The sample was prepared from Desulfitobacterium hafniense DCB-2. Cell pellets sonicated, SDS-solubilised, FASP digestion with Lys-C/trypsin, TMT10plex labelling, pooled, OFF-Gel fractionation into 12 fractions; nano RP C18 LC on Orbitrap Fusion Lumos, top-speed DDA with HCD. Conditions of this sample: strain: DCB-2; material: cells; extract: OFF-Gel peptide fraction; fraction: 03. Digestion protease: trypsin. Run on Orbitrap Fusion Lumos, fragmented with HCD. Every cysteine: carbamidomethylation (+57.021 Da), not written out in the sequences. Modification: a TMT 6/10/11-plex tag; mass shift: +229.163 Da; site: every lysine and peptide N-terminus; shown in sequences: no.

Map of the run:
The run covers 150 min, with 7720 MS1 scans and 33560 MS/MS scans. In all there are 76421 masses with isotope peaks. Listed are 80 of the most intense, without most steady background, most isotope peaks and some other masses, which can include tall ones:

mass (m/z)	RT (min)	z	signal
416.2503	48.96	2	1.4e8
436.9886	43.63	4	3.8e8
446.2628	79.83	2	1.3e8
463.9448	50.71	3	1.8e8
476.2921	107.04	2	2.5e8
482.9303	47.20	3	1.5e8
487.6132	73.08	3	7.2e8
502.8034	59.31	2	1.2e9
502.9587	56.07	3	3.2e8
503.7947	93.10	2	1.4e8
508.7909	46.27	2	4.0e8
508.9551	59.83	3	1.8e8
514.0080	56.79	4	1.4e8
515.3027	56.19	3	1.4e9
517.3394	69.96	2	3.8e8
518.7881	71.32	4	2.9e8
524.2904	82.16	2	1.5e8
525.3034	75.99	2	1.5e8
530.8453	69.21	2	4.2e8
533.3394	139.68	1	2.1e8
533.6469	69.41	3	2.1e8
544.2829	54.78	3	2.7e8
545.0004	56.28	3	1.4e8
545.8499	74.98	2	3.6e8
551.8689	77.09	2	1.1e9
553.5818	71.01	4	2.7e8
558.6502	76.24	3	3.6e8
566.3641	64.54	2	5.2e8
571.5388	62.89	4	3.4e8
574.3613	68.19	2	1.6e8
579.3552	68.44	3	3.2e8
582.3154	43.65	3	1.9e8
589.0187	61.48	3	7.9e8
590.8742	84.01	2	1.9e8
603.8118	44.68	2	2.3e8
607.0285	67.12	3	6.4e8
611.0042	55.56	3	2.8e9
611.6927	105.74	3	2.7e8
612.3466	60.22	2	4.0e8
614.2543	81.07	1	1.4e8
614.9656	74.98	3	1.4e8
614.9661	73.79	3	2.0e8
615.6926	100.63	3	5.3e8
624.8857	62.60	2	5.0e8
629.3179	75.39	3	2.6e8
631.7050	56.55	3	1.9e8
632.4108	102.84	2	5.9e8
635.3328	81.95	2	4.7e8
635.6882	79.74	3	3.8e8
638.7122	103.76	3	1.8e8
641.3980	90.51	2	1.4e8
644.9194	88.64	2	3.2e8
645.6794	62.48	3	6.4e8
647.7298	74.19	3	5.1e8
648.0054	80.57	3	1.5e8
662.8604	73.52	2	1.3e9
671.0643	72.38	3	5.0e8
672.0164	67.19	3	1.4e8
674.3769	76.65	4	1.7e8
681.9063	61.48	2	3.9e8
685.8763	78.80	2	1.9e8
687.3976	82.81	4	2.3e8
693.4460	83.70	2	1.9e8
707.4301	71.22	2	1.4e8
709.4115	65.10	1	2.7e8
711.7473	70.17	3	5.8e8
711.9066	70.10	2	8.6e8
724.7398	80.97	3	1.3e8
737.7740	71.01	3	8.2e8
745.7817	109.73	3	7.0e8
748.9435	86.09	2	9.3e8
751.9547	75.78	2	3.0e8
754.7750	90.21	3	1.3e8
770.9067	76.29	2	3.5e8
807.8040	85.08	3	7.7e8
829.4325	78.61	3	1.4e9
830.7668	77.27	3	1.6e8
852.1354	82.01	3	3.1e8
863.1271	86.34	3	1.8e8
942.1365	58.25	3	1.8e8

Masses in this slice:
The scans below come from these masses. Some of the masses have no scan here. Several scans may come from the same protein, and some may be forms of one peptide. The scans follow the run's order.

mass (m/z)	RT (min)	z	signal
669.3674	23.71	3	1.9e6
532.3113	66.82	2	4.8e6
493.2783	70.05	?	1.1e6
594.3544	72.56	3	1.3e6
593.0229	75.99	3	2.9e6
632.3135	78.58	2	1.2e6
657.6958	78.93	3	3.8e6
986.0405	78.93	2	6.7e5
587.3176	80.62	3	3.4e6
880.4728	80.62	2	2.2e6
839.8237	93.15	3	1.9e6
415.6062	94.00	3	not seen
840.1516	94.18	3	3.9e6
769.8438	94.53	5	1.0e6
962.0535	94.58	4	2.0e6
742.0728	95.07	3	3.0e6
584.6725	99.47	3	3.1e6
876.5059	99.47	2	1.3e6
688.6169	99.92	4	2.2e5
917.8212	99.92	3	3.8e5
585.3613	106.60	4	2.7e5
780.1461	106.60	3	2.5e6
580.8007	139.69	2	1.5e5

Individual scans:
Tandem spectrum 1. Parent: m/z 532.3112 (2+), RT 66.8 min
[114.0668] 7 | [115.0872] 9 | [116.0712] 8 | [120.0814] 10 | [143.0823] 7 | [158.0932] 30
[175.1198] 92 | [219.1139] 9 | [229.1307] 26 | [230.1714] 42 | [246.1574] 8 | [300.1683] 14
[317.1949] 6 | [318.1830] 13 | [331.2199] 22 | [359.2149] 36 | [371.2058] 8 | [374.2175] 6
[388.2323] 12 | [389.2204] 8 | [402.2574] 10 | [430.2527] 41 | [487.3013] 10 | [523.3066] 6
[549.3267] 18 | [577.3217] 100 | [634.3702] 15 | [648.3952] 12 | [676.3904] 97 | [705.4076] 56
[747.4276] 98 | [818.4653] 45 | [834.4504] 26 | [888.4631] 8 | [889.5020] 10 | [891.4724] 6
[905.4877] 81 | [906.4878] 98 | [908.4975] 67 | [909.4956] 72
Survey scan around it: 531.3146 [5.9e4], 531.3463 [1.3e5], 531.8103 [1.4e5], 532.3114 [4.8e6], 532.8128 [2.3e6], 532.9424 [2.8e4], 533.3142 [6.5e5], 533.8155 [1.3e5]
Candidates:
1) EAFVAAAR | 99%
Peak labels: 175.1198 (y1+) | 246.1574 (y2+) | 317.1949 (y3+) | 388.2323 (y4+) | 487.3013 (y5+) | 634.3702 (y6+) | 705.4076 (y7+) | 359.2149 (b1+) | 430.2527 (b2+) | 577.3217 (b3+) | 676.3904 (b4+) | 747.4276 (b5+) | 818.4653 (b6+) | 889.5020 (b7+) | 158.0932 (y1-NH3+) | 229.1307 (y2-NH3+) | 300.1683 (y3-NH3+) | 371.2058 (y4-NH3+) | 331.2199 (a1+) | 402.2574 (a2+) | 549.3267 (a3+) | 648.3952 (a4+) | 523.3066 (p-H2O++) | 115.0872 (internal-AA-CO) | 143.0823 (internal-AA) | 219.1139 (internal-AF) | 318.1830 (internal-AFV) | 389.2204 (internal-AFVA) | 120.0814 (imm(F)) | 230.1714 (whole tag)

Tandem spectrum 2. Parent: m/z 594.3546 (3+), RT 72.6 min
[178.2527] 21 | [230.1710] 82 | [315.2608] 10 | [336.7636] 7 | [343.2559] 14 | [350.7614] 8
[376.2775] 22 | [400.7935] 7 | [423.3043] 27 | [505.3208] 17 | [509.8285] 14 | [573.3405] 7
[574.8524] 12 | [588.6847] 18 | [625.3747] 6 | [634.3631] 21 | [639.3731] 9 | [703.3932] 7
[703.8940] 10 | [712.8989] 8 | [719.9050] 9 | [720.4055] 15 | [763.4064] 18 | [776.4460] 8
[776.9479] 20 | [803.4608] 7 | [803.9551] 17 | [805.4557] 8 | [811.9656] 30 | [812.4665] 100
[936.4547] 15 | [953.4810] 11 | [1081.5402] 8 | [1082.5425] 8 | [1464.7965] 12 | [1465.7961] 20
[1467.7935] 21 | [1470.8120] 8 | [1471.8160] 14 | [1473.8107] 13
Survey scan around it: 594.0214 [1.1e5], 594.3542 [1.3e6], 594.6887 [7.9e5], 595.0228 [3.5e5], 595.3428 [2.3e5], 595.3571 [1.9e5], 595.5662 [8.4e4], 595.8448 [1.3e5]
Candidates:
1) LKQW[+3.9949]EEEK | 90%
Peak labels: 376.2775 (y1+) | 505.3208 (y2+) | 634.3631 (y3+) | 763.4064 (y4+) | 953.4810 (y5+) | 1081.5402 (y6+) | 719.9050 (y7++) | 343.2559 (b1+) | 350.7614 (b2++) | 509.8285 (b4++) | 703.3932 (b7++) | 936.4547 (y5-NH3+) | 315.2608 (a1+) | 588.6847 (p-NH3+++) | 230.1710 (whole tag) | 703.8940 (b7++ iso1) | 720.4055 (y7++ iso1) | 1082.5425 (y6+ iso1)

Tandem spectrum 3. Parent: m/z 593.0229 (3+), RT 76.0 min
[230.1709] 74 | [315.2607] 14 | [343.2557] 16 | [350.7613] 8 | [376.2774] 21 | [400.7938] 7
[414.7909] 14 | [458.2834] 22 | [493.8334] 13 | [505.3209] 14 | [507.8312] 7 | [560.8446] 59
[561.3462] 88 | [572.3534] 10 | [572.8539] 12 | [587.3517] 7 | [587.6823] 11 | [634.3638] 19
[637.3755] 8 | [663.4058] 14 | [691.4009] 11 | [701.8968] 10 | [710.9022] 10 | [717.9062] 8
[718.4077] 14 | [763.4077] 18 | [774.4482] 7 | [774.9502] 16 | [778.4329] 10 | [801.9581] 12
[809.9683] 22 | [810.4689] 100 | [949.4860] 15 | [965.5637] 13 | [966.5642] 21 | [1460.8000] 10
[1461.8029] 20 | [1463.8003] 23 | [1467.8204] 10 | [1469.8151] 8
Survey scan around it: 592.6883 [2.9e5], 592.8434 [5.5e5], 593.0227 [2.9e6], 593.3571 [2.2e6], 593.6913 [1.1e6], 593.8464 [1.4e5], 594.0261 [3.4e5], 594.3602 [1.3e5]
Against scan 2, this peptide measures about 4.00 Da lighter. Shared peaks include that scan's b1+, b2++, y1+, y2+, y3+ and y4+. Shifted by that mass, divided by the ion's charge: scan 2's b4++ to 507.8312, y5+ to 949.4860, y7++ to 717.9062.
Candidates:
1) LKQWEEEK | 99%
Peak labels: 376.2774 (y1+) | 505.3209 (y2+) | 634.3638 (y3+) | 763.4077 (y4+) | 949.4860 (y5+) | 717.9062 (y7++) | 343.2557 (b1+) | 350.7613 (b2++) | 414.7909 (b3++) | 507.8312 (b4++) | 572.3534 (b5++) | 315.2607 (a1+) | 587.3517 (p-NH3+++) | 230.1709 (whole tag) | 572.8539 (b5++ iso1) | 587.6823 (p-NH3+++ iso1)

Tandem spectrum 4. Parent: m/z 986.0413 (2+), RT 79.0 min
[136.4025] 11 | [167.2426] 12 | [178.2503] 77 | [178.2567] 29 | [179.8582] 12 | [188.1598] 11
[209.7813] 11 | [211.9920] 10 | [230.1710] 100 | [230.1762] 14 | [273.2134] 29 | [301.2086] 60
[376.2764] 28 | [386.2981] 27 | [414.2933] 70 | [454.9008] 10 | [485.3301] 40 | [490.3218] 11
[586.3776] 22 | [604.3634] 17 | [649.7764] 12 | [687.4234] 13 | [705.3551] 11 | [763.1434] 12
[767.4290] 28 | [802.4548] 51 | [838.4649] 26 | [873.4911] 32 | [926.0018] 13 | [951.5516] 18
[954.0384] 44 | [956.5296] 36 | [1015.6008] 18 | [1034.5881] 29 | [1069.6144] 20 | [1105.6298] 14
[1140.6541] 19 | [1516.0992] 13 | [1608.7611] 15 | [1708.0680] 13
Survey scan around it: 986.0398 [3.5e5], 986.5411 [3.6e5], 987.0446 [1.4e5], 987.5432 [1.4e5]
Candidates:
1) AIATTDAM[+15.9949]IAYNNK | 99%
Peak labels: 376.2764 (y1+) | 490.3218 (y2+) | 604.3634 (y3+) | 767.4290 (y4+) | 838.4649 (y5+) | 951.5516 (y6+) | 301.2086 (b1+) | 414.2933 (b2+) | 485.3301 (b3+) | 586.3776 (b4+) | 687.4234 (b5+) | 802.4548 (b6+) | 873.4911 (b7+) | 1034.5881 (y7-CH4SO+) | 1105.6298 (y8-CH4SO+) | 956.5296 (b8-CH4SO+) | 1069.6144 (b9-CH4SO+) | 1140.6541 (b10-CH4SO+) | 273.2134 (a1+) | 386.2981 (a2+) | 954.0384 (p-CH4SO++) | 230.1710 (whole tag)

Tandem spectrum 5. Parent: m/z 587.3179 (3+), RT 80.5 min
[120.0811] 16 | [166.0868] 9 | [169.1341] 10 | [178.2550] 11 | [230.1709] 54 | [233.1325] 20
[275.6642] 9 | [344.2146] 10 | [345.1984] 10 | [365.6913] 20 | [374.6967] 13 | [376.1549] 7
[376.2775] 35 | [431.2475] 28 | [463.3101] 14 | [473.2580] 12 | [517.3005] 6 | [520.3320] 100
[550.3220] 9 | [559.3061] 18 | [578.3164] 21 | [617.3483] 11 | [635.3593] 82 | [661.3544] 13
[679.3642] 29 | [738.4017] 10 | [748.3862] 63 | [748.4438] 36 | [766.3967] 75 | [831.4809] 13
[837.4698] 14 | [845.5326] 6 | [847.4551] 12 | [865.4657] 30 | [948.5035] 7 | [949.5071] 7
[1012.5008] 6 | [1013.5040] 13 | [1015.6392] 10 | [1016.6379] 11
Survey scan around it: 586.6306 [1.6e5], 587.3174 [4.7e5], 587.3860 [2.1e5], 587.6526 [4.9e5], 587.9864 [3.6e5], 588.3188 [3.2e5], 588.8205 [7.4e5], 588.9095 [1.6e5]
Candidates:
1) NSFTSVM[+15.9949]IDGSK | 99%
Peak labels: 376.2775 (y1+) | 463.3101 (y2+) | 520.3320 (y3+) | 635.3593 (y4+) | 748.4438 (y5+) | 344.2146 (b1+) | 431.2475 (b2+) | 578.3164 (b3+) | 679.3642 (b4+) | 766.3967 (b5+) | 865.4657 (b6+) | 1012.5008 (b7+) | 617.3483 (y4-H2O+) | 831.4809 (y6-CH4SO+) | 661.3544 (b4-H2O+) | 748.3862 (b5-H2O+) | 847.4551 (b6-H2O+) | 948.5035 (b7-CH4SO+) | 550.3220 (a3+) | 738.4017 (a5+) | 837.4698 (a6+) | 376.1549 (internal-M[+15.9949]ID) | 120.0811 (imm(F)) | 230.1709 (whole tag) | 949.5071 (b7-CH4SO+ iso1)

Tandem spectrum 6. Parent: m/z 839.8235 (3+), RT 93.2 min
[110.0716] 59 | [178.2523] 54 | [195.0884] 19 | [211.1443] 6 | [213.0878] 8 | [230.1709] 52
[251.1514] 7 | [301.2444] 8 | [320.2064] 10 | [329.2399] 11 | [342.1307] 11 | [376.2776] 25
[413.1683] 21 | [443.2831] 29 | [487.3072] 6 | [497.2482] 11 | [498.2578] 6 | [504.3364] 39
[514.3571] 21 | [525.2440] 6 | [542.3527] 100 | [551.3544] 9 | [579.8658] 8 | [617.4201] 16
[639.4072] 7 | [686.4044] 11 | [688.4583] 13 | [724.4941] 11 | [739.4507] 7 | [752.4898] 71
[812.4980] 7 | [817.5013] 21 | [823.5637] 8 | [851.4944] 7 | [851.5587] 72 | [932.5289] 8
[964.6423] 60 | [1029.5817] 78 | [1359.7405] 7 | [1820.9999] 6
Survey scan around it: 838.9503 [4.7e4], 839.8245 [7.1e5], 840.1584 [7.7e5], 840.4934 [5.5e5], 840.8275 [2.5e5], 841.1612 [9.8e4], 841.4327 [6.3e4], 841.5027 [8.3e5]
Candidates:
1) VNVPIVLHGSSGVPDEAIQK | 99%
Peak labels: 376.2776 (y1+) | 504.3364 (y2+) | 617.4201 (y3+) | 688.4583 (y4+) | 817.5013 (y5+) | 932.5289 (y6+) | 1029.5817 (y7+) | 1359.7405 (y11+) | 329.2399 (b1+) | 443.2831 (b2+) | 542.3527 (b3+) | 639.4072 (b4+) | 752.4898 (b5+) | 851.5587 (b6+) | 964.6423 (b7+) | 551.3544 (b8++) | 579.8658 (b9++) | 487.3072 (y2-NH3+) | 686.4044 (b12-H2O++) | 301.2444 (a1+) | 514.3571 (a3+) | 724.4941 (a5+) | 823.5637 (a6+) | 195.0884 (internal-HG) | 211.1443 (internal-PI) | 213.0878 (internal-PD) | 251.1514 (internal-LH) | 342.1307 (internal-PDE) | 413.1683 (internal-PDEA) | 110.0716 (imm(H)) | 230.1709 (whole tag)

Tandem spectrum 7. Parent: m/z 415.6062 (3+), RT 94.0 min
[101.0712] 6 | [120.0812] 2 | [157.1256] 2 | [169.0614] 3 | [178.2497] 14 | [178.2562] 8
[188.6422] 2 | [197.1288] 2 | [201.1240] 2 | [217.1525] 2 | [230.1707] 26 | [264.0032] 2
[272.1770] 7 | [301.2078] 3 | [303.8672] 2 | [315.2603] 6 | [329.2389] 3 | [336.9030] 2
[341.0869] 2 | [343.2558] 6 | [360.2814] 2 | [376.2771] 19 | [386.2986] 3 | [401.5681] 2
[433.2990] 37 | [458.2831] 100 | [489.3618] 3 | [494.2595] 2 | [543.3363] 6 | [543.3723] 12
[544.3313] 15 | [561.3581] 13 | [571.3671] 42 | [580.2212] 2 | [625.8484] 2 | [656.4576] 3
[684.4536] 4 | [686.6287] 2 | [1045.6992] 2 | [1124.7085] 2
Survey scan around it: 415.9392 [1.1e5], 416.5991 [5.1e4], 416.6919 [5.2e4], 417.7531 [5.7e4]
Candidates:
1) IDLLQGK | 95%
Peak labels: 376.2771 (y1+) | 188.6422 (y1++) | 433.2990 (y2+) | 217.1525 (y2++) | 561.3581 (y3+) | 343.2558 (b1+) | 458.2831 (b2+) | 571.3671 (b3+) | 684.4536 (b4+) | 544.3313 (y3-NH3+) | 315.2603 (a1+) | 543.3723 (a3+) | 656.4576 (a4+) | 101.0712 (imm(Q)) | 230.1707 (whole tag)

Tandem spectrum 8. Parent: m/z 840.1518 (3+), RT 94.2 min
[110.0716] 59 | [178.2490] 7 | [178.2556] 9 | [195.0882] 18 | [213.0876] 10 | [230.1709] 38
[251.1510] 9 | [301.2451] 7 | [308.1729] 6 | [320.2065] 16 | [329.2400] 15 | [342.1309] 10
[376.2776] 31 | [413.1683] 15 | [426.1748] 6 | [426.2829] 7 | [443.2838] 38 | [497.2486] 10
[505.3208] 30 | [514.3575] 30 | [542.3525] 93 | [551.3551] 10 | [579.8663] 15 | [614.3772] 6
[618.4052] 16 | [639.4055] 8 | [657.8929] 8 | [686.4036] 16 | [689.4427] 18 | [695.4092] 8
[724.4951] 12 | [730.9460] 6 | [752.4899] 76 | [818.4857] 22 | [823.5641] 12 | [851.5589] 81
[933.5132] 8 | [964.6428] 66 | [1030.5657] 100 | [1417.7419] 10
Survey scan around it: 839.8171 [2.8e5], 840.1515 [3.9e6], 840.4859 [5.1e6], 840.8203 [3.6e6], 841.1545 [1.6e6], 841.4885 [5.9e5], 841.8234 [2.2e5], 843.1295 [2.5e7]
Compared with scan 6, this peptide measures about 0.98 Da heavier. Recurring here: scan 6's b3+, b4+, b5+, b6+, b7+, b8++, b9++ and y1+. Moved by the same mass: scan 6's y2+ to 505.3208, y3+ to 618.4052, y4+ to 689.4427, y5+ to 818.4857, y6+ to 933.5132.
Candidates:
1) VNVPIVLHGSSGVPDEAIQ[+0.9840]K | 99%
Peak labels: 376.2776 (y1+) | 505.3208 (y2+) | 618.4052 (y3+) | 689.4427 (y4+) | 818.4857 (y5+) | 933.5132 (y6+) | 1030.5657 (y7+) | 1417.7419 (y12+) | 329.2400 (b1+) | 443.2838 (b2+) | 542.3525 (b3+) | 639.4055 (b4+) | 752.4899 (b5+) | 851.5589 (b6+) | 964.6428 (b7+) | 551.3551 (b8++) | 579.8663 (b9++) | 695.4092 (b12++) | 614.3772 (b10-H2O++) | 657.8929 (b11-H2O++) | 686.4036 (b12-H2O++) | 301.2451 (a1+) | 514.3575 (a3+) | 724.4951 (a5+) | 823.5641 (a6+) | 195.0882 (internal-HG) | 213.0876 (internal-PD) | 251.1510 (internal-LH) | 308.1729 (internal-LHG) | 342.1309 (internal-PDE) | 413.1683 (internal-PDEA) | 110.0716 (imm(H)) | 230.1709 (whole tag)

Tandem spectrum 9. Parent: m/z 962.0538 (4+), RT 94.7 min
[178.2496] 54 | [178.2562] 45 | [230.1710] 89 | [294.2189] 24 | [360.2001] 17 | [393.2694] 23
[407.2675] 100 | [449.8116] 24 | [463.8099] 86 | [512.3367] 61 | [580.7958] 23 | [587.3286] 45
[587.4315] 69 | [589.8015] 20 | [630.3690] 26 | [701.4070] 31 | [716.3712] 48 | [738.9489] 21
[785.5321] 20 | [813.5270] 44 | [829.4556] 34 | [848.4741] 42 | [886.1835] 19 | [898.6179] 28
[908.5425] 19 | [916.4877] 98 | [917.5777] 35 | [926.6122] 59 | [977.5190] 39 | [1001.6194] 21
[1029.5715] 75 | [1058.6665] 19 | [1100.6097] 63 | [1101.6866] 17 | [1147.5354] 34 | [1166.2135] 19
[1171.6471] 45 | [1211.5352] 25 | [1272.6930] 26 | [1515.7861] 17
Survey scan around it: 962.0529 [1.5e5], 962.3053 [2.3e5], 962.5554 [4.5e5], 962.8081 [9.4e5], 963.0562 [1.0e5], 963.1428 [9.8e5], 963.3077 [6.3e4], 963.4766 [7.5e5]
Candidates:
1) KPELPPLQDKPAISQGGETAALSIEQVQGR | 99%
Peak labels: 360.2001 (y3+) | 587.3286 (y5+) | 716.3712 (y6+) | 829.4556 (y7+) | 916.4877 (y8+) | 1029.5715 (y9+) | 1100.6097 (y10+) | 1171.6471 (y11+) | 1272.6930 (y12+) | 1515.7861 (y15+) | 587.4315 (b1+) | 294.2189 (b1++) | 813.5270 (b3+) | 407.2675 (b3++) | 926.6122 (b4+) | 463.8099 (b4++) | 512.3367 (b5++) | 738.9489 (b9++) | 917.5777 (b10++) | 1001.6194 (b12++) | 1101.6866 (b14++) | 785.5321 (a3+) | 898.6179 (a4+) | 908.5425 (internal-PPLQDK) | 230.1710 (whole tag)

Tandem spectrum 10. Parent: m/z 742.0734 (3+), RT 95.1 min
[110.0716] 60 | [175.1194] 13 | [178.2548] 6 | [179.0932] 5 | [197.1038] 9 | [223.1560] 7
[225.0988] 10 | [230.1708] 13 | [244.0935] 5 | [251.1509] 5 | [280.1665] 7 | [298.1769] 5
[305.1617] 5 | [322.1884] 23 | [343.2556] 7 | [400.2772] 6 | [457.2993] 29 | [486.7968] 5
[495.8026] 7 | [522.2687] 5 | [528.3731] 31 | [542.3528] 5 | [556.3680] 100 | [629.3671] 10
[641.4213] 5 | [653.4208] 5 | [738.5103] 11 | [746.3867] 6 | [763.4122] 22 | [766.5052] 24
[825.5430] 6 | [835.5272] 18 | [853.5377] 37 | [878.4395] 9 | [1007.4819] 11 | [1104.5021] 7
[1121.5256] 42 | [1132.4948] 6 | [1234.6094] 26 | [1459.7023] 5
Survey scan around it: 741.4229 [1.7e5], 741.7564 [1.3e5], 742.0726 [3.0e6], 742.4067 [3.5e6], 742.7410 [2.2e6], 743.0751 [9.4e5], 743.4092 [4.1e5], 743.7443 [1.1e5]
Candidates:
1) IGGVPISHLNEDQLAEFR | 99%
Peak labels: 175.1194 (y1+) | 322.1884 (y2+) | 522.2687 (y4+) | 763.4122 (y6+) | 878.4395 (y7+) | 1007.4819 (y8+) | 1121.5256 (y9+) | 1234.6094 (y10+) | 343.2556 (b1+) | 400.2772 (b2+) | 457.2993 (b3+) | 556.3680 (b4+) | 653.4208 (b5+) | 766.5052 (b6+) | 853.5377 (b7+) | 495.8026 (b8++) | 305.1617 (y2-NH3+) | 746.3867 (y6-NH3+) | 1104.5021 (y9-NH3+) | 835.5272 (b7-H2O+) | 486.7968 (b8-H2O++) | 528.3731 (a4+) | 738.5103 (a6+) | 825.5430 (a7+) | 197.1038 (internal-SH-CO) | 223.1560 (internal-HL-CO) | 225.0988 (internal-SH) | 244.0935 (internal-NE) | 251.1509 (internal-HL) | 280.1665 (internal-PIS-H2O) | 298.1769 (internal-PIS) | 110.0716 (imm(H)) | 230.1708 (whole tag)

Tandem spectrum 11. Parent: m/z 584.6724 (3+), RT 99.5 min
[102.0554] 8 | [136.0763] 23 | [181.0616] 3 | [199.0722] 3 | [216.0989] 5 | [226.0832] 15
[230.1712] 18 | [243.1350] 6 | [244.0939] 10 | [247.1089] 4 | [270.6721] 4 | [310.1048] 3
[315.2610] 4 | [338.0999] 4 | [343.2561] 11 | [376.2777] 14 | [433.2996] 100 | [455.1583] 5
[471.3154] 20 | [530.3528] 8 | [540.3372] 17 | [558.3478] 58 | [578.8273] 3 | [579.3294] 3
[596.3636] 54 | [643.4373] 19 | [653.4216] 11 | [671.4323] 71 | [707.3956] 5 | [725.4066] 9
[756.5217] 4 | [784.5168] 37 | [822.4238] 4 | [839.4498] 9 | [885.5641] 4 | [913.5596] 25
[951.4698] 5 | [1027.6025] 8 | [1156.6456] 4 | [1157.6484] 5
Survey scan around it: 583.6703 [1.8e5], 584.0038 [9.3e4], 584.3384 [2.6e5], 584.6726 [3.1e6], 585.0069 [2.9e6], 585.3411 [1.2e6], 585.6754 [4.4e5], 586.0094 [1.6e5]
Candidates:
1) LQSLLENEYGK | 99%
Peak labels: 376.2777 (y1+) | 433.2996 (y2+) | 596.3636 (y3+) | 725.4066 (y4+) | 839.4498 (y5+) | 343.2561 (b1+) | 471.3154 (b2+) | 558.3478 (b3+) | 671.4323 (b4+) | 784.5168 (b5+) | 913.5596 (b6+) | 1027.6025 (b7+) | 1156.6456 (b8+) | 707.3956 (y4-H2O+) | 822.4238 (y5-NH3+) | 951.4698 (y6-NH3+) | 540.3372 (b3-H2O+) | 653.4216 (b4-H2O+) | 315.2610 (a1+) | 530.3528 (a3+) | 643.4373 (a4+) | 756.5217 (a5+) | 885.5641 (a6+) | 216.0989 (internal-QS) | 226.0832 (internal-EN-H2O) | 243.1350 (internal-LE) | 244.0939 (internal-EN) | 102.0554 (imm(E)) | 136.0763 (imm(Y)) | 230.1712 (whole tag) | 1157.6484 (b8+ iso1)

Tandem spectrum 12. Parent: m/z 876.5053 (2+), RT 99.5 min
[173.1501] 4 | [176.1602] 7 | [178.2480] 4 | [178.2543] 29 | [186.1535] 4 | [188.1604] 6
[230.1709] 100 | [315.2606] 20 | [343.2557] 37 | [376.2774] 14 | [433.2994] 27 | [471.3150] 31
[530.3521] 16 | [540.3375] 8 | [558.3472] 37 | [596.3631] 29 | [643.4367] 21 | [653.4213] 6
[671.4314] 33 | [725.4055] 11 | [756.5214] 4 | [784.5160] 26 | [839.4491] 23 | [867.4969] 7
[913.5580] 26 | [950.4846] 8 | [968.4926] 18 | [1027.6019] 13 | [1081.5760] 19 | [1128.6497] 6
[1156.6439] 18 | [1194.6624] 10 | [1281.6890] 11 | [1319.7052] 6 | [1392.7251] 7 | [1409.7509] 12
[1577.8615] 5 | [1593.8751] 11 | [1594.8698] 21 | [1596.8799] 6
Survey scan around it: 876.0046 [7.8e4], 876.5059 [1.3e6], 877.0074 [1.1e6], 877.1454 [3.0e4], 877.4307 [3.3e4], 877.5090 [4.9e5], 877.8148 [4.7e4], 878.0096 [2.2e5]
Same neutral mass as scan 11, in a different charge state and at about the same time. The peaks in common include that scan's b6+, b7+, b8+, y1+, y2+, y3+, y4+ and y5+.
Candidates:
1) LQSLLENEYGK | 99%
Peak labels: 376.2774 (y1+) | 433.2994 (y2+) | 596.3631 (y3+) | 725.4055 (y4+) | 839.4491 (y5+) | 968.4926 (y6+) | 1081.5760 (y7+) | 1194.6624 (y8+) | 1281.6890 (y9+) | 1409.7509 (y10+) | 343.2557 (b1+) | 471.3150 (b2+) | 558.3472 (b3+) | 671.4314 (b4+) | 784.5160 (b5+) | 913.5580 (b6+) | 1027.6019 (b7+) | 1156.6439 (b8+) | 1319.7052 (b9+) | 950.4846 (y6-H2O+) | 1392.7251 (y10-NH3+) | 540.3375 (b3-H2O+) | 653.4213 (b4-H2O+) | 315.2606 (a1+) | 530.3521 (a3+) | 643.4367 (a4+) | 756.5214 (a5+) | 1128.6497 (a8+) | 867.4969 (p-H2O++) | 230.1709 (whole tag)

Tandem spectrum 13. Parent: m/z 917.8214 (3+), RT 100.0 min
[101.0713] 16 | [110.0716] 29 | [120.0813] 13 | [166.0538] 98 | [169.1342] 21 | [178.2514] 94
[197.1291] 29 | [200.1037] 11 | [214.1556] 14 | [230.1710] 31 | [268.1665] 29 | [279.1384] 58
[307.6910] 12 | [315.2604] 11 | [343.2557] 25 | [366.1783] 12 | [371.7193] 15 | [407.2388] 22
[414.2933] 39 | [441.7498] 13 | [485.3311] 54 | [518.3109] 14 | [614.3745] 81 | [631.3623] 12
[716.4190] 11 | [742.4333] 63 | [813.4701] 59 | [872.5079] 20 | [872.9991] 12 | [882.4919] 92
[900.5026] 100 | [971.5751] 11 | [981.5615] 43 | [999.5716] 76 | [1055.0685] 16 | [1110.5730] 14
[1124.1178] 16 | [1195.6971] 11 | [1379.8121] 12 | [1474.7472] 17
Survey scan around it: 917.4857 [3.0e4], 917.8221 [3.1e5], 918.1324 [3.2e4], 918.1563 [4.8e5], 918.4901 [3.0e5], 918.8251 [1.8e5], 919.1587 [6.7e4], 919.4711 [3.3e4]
Candidates:
1) LAAEQASVPVALHLDHGTSFAQIM[+15.9949] | 98%
Peak labels: 166.0538 (y1+) | 279.1384 (y2+) | 343.2557 (b1+) | 414.2933 (b2+) | 485.3311 (b3+) | 614.3745 (b4+) | 742.4333 (b5+) | 813.4701 (b6+) | 900.5026 (b7+) | 999.5716 (b8+) | 1195.6971 (b10+) | 1379.8121 (b12+) | 872.9991 (b15++) | 882.4919 (b7-H2O+) | 981.5615 (b8-H2O+) | 1055.0685 (b19-H2O++) | 315.2604 (a1+) | 872.5079 (a7+) | 971.5751 (a8+) | 169.1342 (internal-VP-CO) | 197.1291 (internal-VP) | 200.1037 (internal-QA) | 268.1665 (internal-PVA) | 366.1783 (internal-HLD) | 518.3109 (internal-PVALH) | 101.0713 (imm(Q)) | 110.0716 (imm(H)) | 120.0813 (imm(F)) | 230.1710 (whole tag)

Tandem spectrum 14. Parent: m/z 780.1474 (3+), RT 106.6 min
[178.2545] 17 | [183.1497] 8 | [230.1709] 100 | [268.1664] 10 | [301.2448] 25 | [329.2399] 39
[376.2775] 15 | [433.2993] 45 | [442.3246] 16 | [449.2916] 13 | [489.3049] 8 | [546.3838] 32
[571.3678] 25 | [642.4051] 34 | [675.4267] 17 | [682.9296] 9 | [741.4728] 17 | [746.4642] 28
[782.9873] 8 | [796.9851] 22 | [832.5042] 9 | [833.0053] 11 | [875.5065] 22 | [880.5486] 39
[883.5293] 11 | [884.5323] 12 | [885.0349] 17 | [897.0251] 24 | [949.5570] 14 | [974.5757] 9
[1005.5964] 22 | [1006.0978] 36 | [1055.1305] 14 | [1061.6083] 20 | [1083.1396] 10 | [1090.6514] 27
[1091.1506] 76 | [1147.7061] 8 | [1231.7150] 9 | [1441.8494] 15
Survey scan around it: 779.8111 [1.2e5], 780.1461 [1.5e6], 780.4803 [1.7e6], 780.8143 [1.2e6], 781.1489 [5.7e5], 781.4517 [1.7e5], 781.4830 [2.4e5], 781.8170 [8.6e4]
Candidates:
1) VIEAVRPLGISVEAELGK | 99%
Peak labels: 376.2775 (y1+) | 433.2993 (y2+) | 546.3838 (y3+) | 675.4267 (y4+) | 746.4642 (y5+) | 875.5065 (y6+) | 974.5757 (y7+) | 1061.6083 (y8+) | 1231.7150 (y10+) | 1441.8494 (y12+) | 884.5323 (y15++) | 1005.5964 (y17++) | 329.2399 (b1+) | 442.3246 (b2+) | 571.3678 (b3+) | 642.4051 (b4+) | 741.4728 (b5+) | 449.2916 (b6++) | 682.9296 (b11++) | 796.9851 (b13++) | 832.5042 (b14++) | 897.0251 (b15++) | 880.5486 (b6-NH3+) | 489.3049 (b7-NH3++) | 1147.7061 (b9-NH3+) | 301.2448 (a1+) | 268.1664 (internal-PLG) | 230.1709 (whole tag) | 833.0053 (b14++ iso1) | 885.0349 (y15++ iso1) | 1006.0978 (y17++ iso1)

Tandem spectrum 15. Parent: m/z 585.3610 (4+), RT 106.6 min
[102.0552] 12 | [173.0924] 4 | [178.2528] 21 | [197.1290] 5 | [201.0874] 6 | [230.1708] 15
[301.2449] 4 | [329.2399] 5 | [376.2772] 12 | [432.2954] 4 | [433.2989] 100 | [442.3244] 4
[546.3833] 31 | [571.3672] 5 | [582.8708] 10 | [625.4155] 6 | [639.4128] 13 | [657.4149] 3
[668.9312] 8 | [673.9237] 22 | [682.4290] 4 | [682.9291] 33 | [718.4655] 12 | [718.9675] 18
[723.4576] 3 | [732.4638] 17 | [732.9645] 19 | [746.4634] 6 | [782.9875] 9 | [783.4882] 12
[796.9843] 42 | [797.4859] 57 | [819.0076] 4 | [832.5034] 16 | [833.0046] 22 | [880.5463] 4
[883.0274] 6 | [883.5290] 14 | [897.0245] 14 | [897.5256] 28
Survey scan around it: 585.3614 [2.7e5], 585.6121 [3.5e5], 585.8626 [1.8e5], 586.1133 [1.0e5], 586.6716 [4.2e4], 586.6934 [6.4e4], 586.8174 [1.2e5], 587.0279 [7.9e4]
The same neutral mass as scan 14, in a different charge state and at about the same time. Shared peaks include that scan's b11++, b13++, b14++, b15++, y1+, y2+, y3+ and y5+.
Candidates:
1) VIEAVRPLGISVEAELGK | 99%
Peak labels: 376.2772 (y1+) | 433.2989 (y2+) | 546.3833 (y3+) | 746.4634 (y5+) | 329.2399 (b1+) | 442.3244 (b2+) | 571.3672 (b3+) | 582.8708 (b9++) | 639.4128 (b10++) | 682.9291 (b11++) | 732.4638 (b12++) | 796.9843 (b13++) | 832.5034 (b14++) | 897.0245 (b15++) | 657.4149 (y4-H2O+) | 723.4576 (b5-H2O+) | 880.5463 (b6-NH3+) | 673.9237 (b11-H2O++) | 301.2449 (a1+) | 173.0924 (internal-EA-CO) | 201.0874 (internal-EA) | 102.0552 (imm(E)) | 230.1708 (whole tag) | 732.9645 (b12++ iso1) | 797.4859 (b13++ iso1) | 833.0046 (b14++ iso1) | 897.5256 (b15++ iso1)

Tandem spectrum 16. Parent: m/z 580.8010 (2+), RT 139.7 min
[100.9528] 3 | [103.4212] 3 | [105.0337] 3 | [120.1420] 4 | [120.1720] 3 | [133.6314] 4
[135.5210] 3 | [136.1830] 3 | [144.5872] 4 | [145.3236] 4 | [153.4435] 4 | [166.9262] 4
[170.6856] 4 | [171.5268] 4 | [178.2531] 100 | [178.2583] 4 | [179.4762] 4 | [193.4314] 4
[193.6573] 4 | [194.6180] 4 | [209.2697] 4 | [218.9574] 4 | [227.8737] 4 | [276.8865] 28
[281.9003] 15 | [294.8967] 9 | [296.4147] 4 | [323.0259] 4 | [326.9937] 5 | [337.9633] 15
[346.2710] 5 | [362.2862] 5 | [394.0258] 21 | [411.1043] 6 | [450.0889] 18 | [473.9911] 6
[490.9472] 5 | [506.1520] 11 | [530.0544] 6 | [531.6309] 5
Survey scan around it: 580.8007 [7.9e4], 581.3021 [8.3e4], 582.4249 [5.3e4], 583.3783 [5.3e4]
Candidates: no reliable match

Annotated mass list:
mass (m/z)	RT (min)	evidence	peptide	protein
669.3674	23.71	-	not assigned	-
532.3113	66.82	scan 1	EAFVAAAR	Fructose-1,6-bisphosphate aldolase, class II (B8FZ82)
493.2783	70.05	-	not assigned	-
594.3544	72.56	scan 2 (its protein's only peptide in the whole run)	LKQW[+3.9949]EEEK	Transcriptional regulator, AsnC family (B8FTJ8) (rests on one peptide)
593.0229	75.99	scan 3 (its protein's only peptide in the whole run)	LKQWEEEK	Transcriptional regulator, AsnC family (B8FTJ8) (rests on one peptide)
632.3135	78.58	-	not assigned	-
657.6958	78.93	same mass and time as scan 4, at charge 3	AIATTDAM[+15.9949]IAYNNK	mtgA
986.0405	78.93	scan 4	AIATTDAM[+15.9949]IAYNNK	mtgA
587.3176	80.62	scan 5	NSFTSVM[+15.9949]IDGSK	Fructose-1,6-bisphosphate aldolase, class II (B8FZ82)
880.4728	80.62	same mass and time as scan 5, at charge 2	NSFTSVM[+15.9949]IDGSK	Fructose-1,6-bisphosphate aldolase, class II (B8FZ82)
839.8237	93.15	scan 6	VNVPIVLHGSSGVPDEAIQK	Fructose-1,6-bisphosphate aldolase, class II (B8FZ82)
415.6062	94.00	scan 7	IDLLQGK	mtgA
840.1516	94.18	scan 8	VNVPIVLHGSSGVPDEAIQ[+0.9840]K	Fructose-1,6-bisphosphate aldolase, class II (B8FZ82)
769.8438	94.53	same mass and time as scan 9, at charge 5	KPELPPLQDKPAISQGGETAALSIEQVQGR	DNA-directed DNA polymerase (B8FY14)
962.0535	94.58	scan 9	KPELPPLQDKPAISQGGETAALSIEQVQGR	DNA-directed DNA polymerase (B8FY14)
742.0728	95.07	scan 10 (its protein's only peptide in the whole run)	IGGVPISHLNEDQLAEFR	ABC transporter related (B8FU10) (rests on one peptide)
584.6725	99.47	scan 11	LQSLLENEYGK	DNA-directed DNA polymerase (B8FY14)
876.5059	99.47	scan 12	LQSLLENEYGK	DNA-directed DNA polymerase (B8FY14)
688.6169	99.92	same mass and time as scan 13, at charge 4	LAAEQASVPVALHLDHGTSFAQIM[+15.9949]	Fructose-1,6-bisphosphate aldolase, class II (B8FZ82)
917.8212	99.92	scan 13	LAAEQASVPVALHLDHGTSFAQIM[+15.9949]	Fructose-1,6-bisphosphate aldolase, class II (B8FZ82)
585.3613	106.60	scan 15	VIEAVRPLGISVEAELGK	Fructose-1,6-bisphosphate aldolase, class II (B8FZ82)
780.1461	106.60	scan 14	VIEAVRPLGISVEAELGK	Fructose-1,6-bisphosphate aldolase, class II (B8FZ82)
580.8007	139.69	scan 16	not assigned	-

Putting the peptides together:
- Scans 1, 5, 6, 8, 13, 14 and 15: 5 peptides of Fructose-1,6-bisphosphate aldolase, class II (Dhaf_4839, B8FZ82). These scans cover residues 68-91, 96-107, 120-137, 201-220 and 237-244 of its 284 residues.
- Scans 4 and 7: 2 peptides of [methyl-Co(III) glycine betaine-specific corrinoid protein]--tetrahydrofolate methyltransferase (mtgA, Q24SP6). These scans cover residues 167-173 and 276-289 of its 306 residues.
- Scans 9, 11 and 12: 2 peptides of DNA-directed DNA polymerase (Dhaf_0050, B8FY14). These scans cover residues 412-441 and 511-521 of its 554 residues.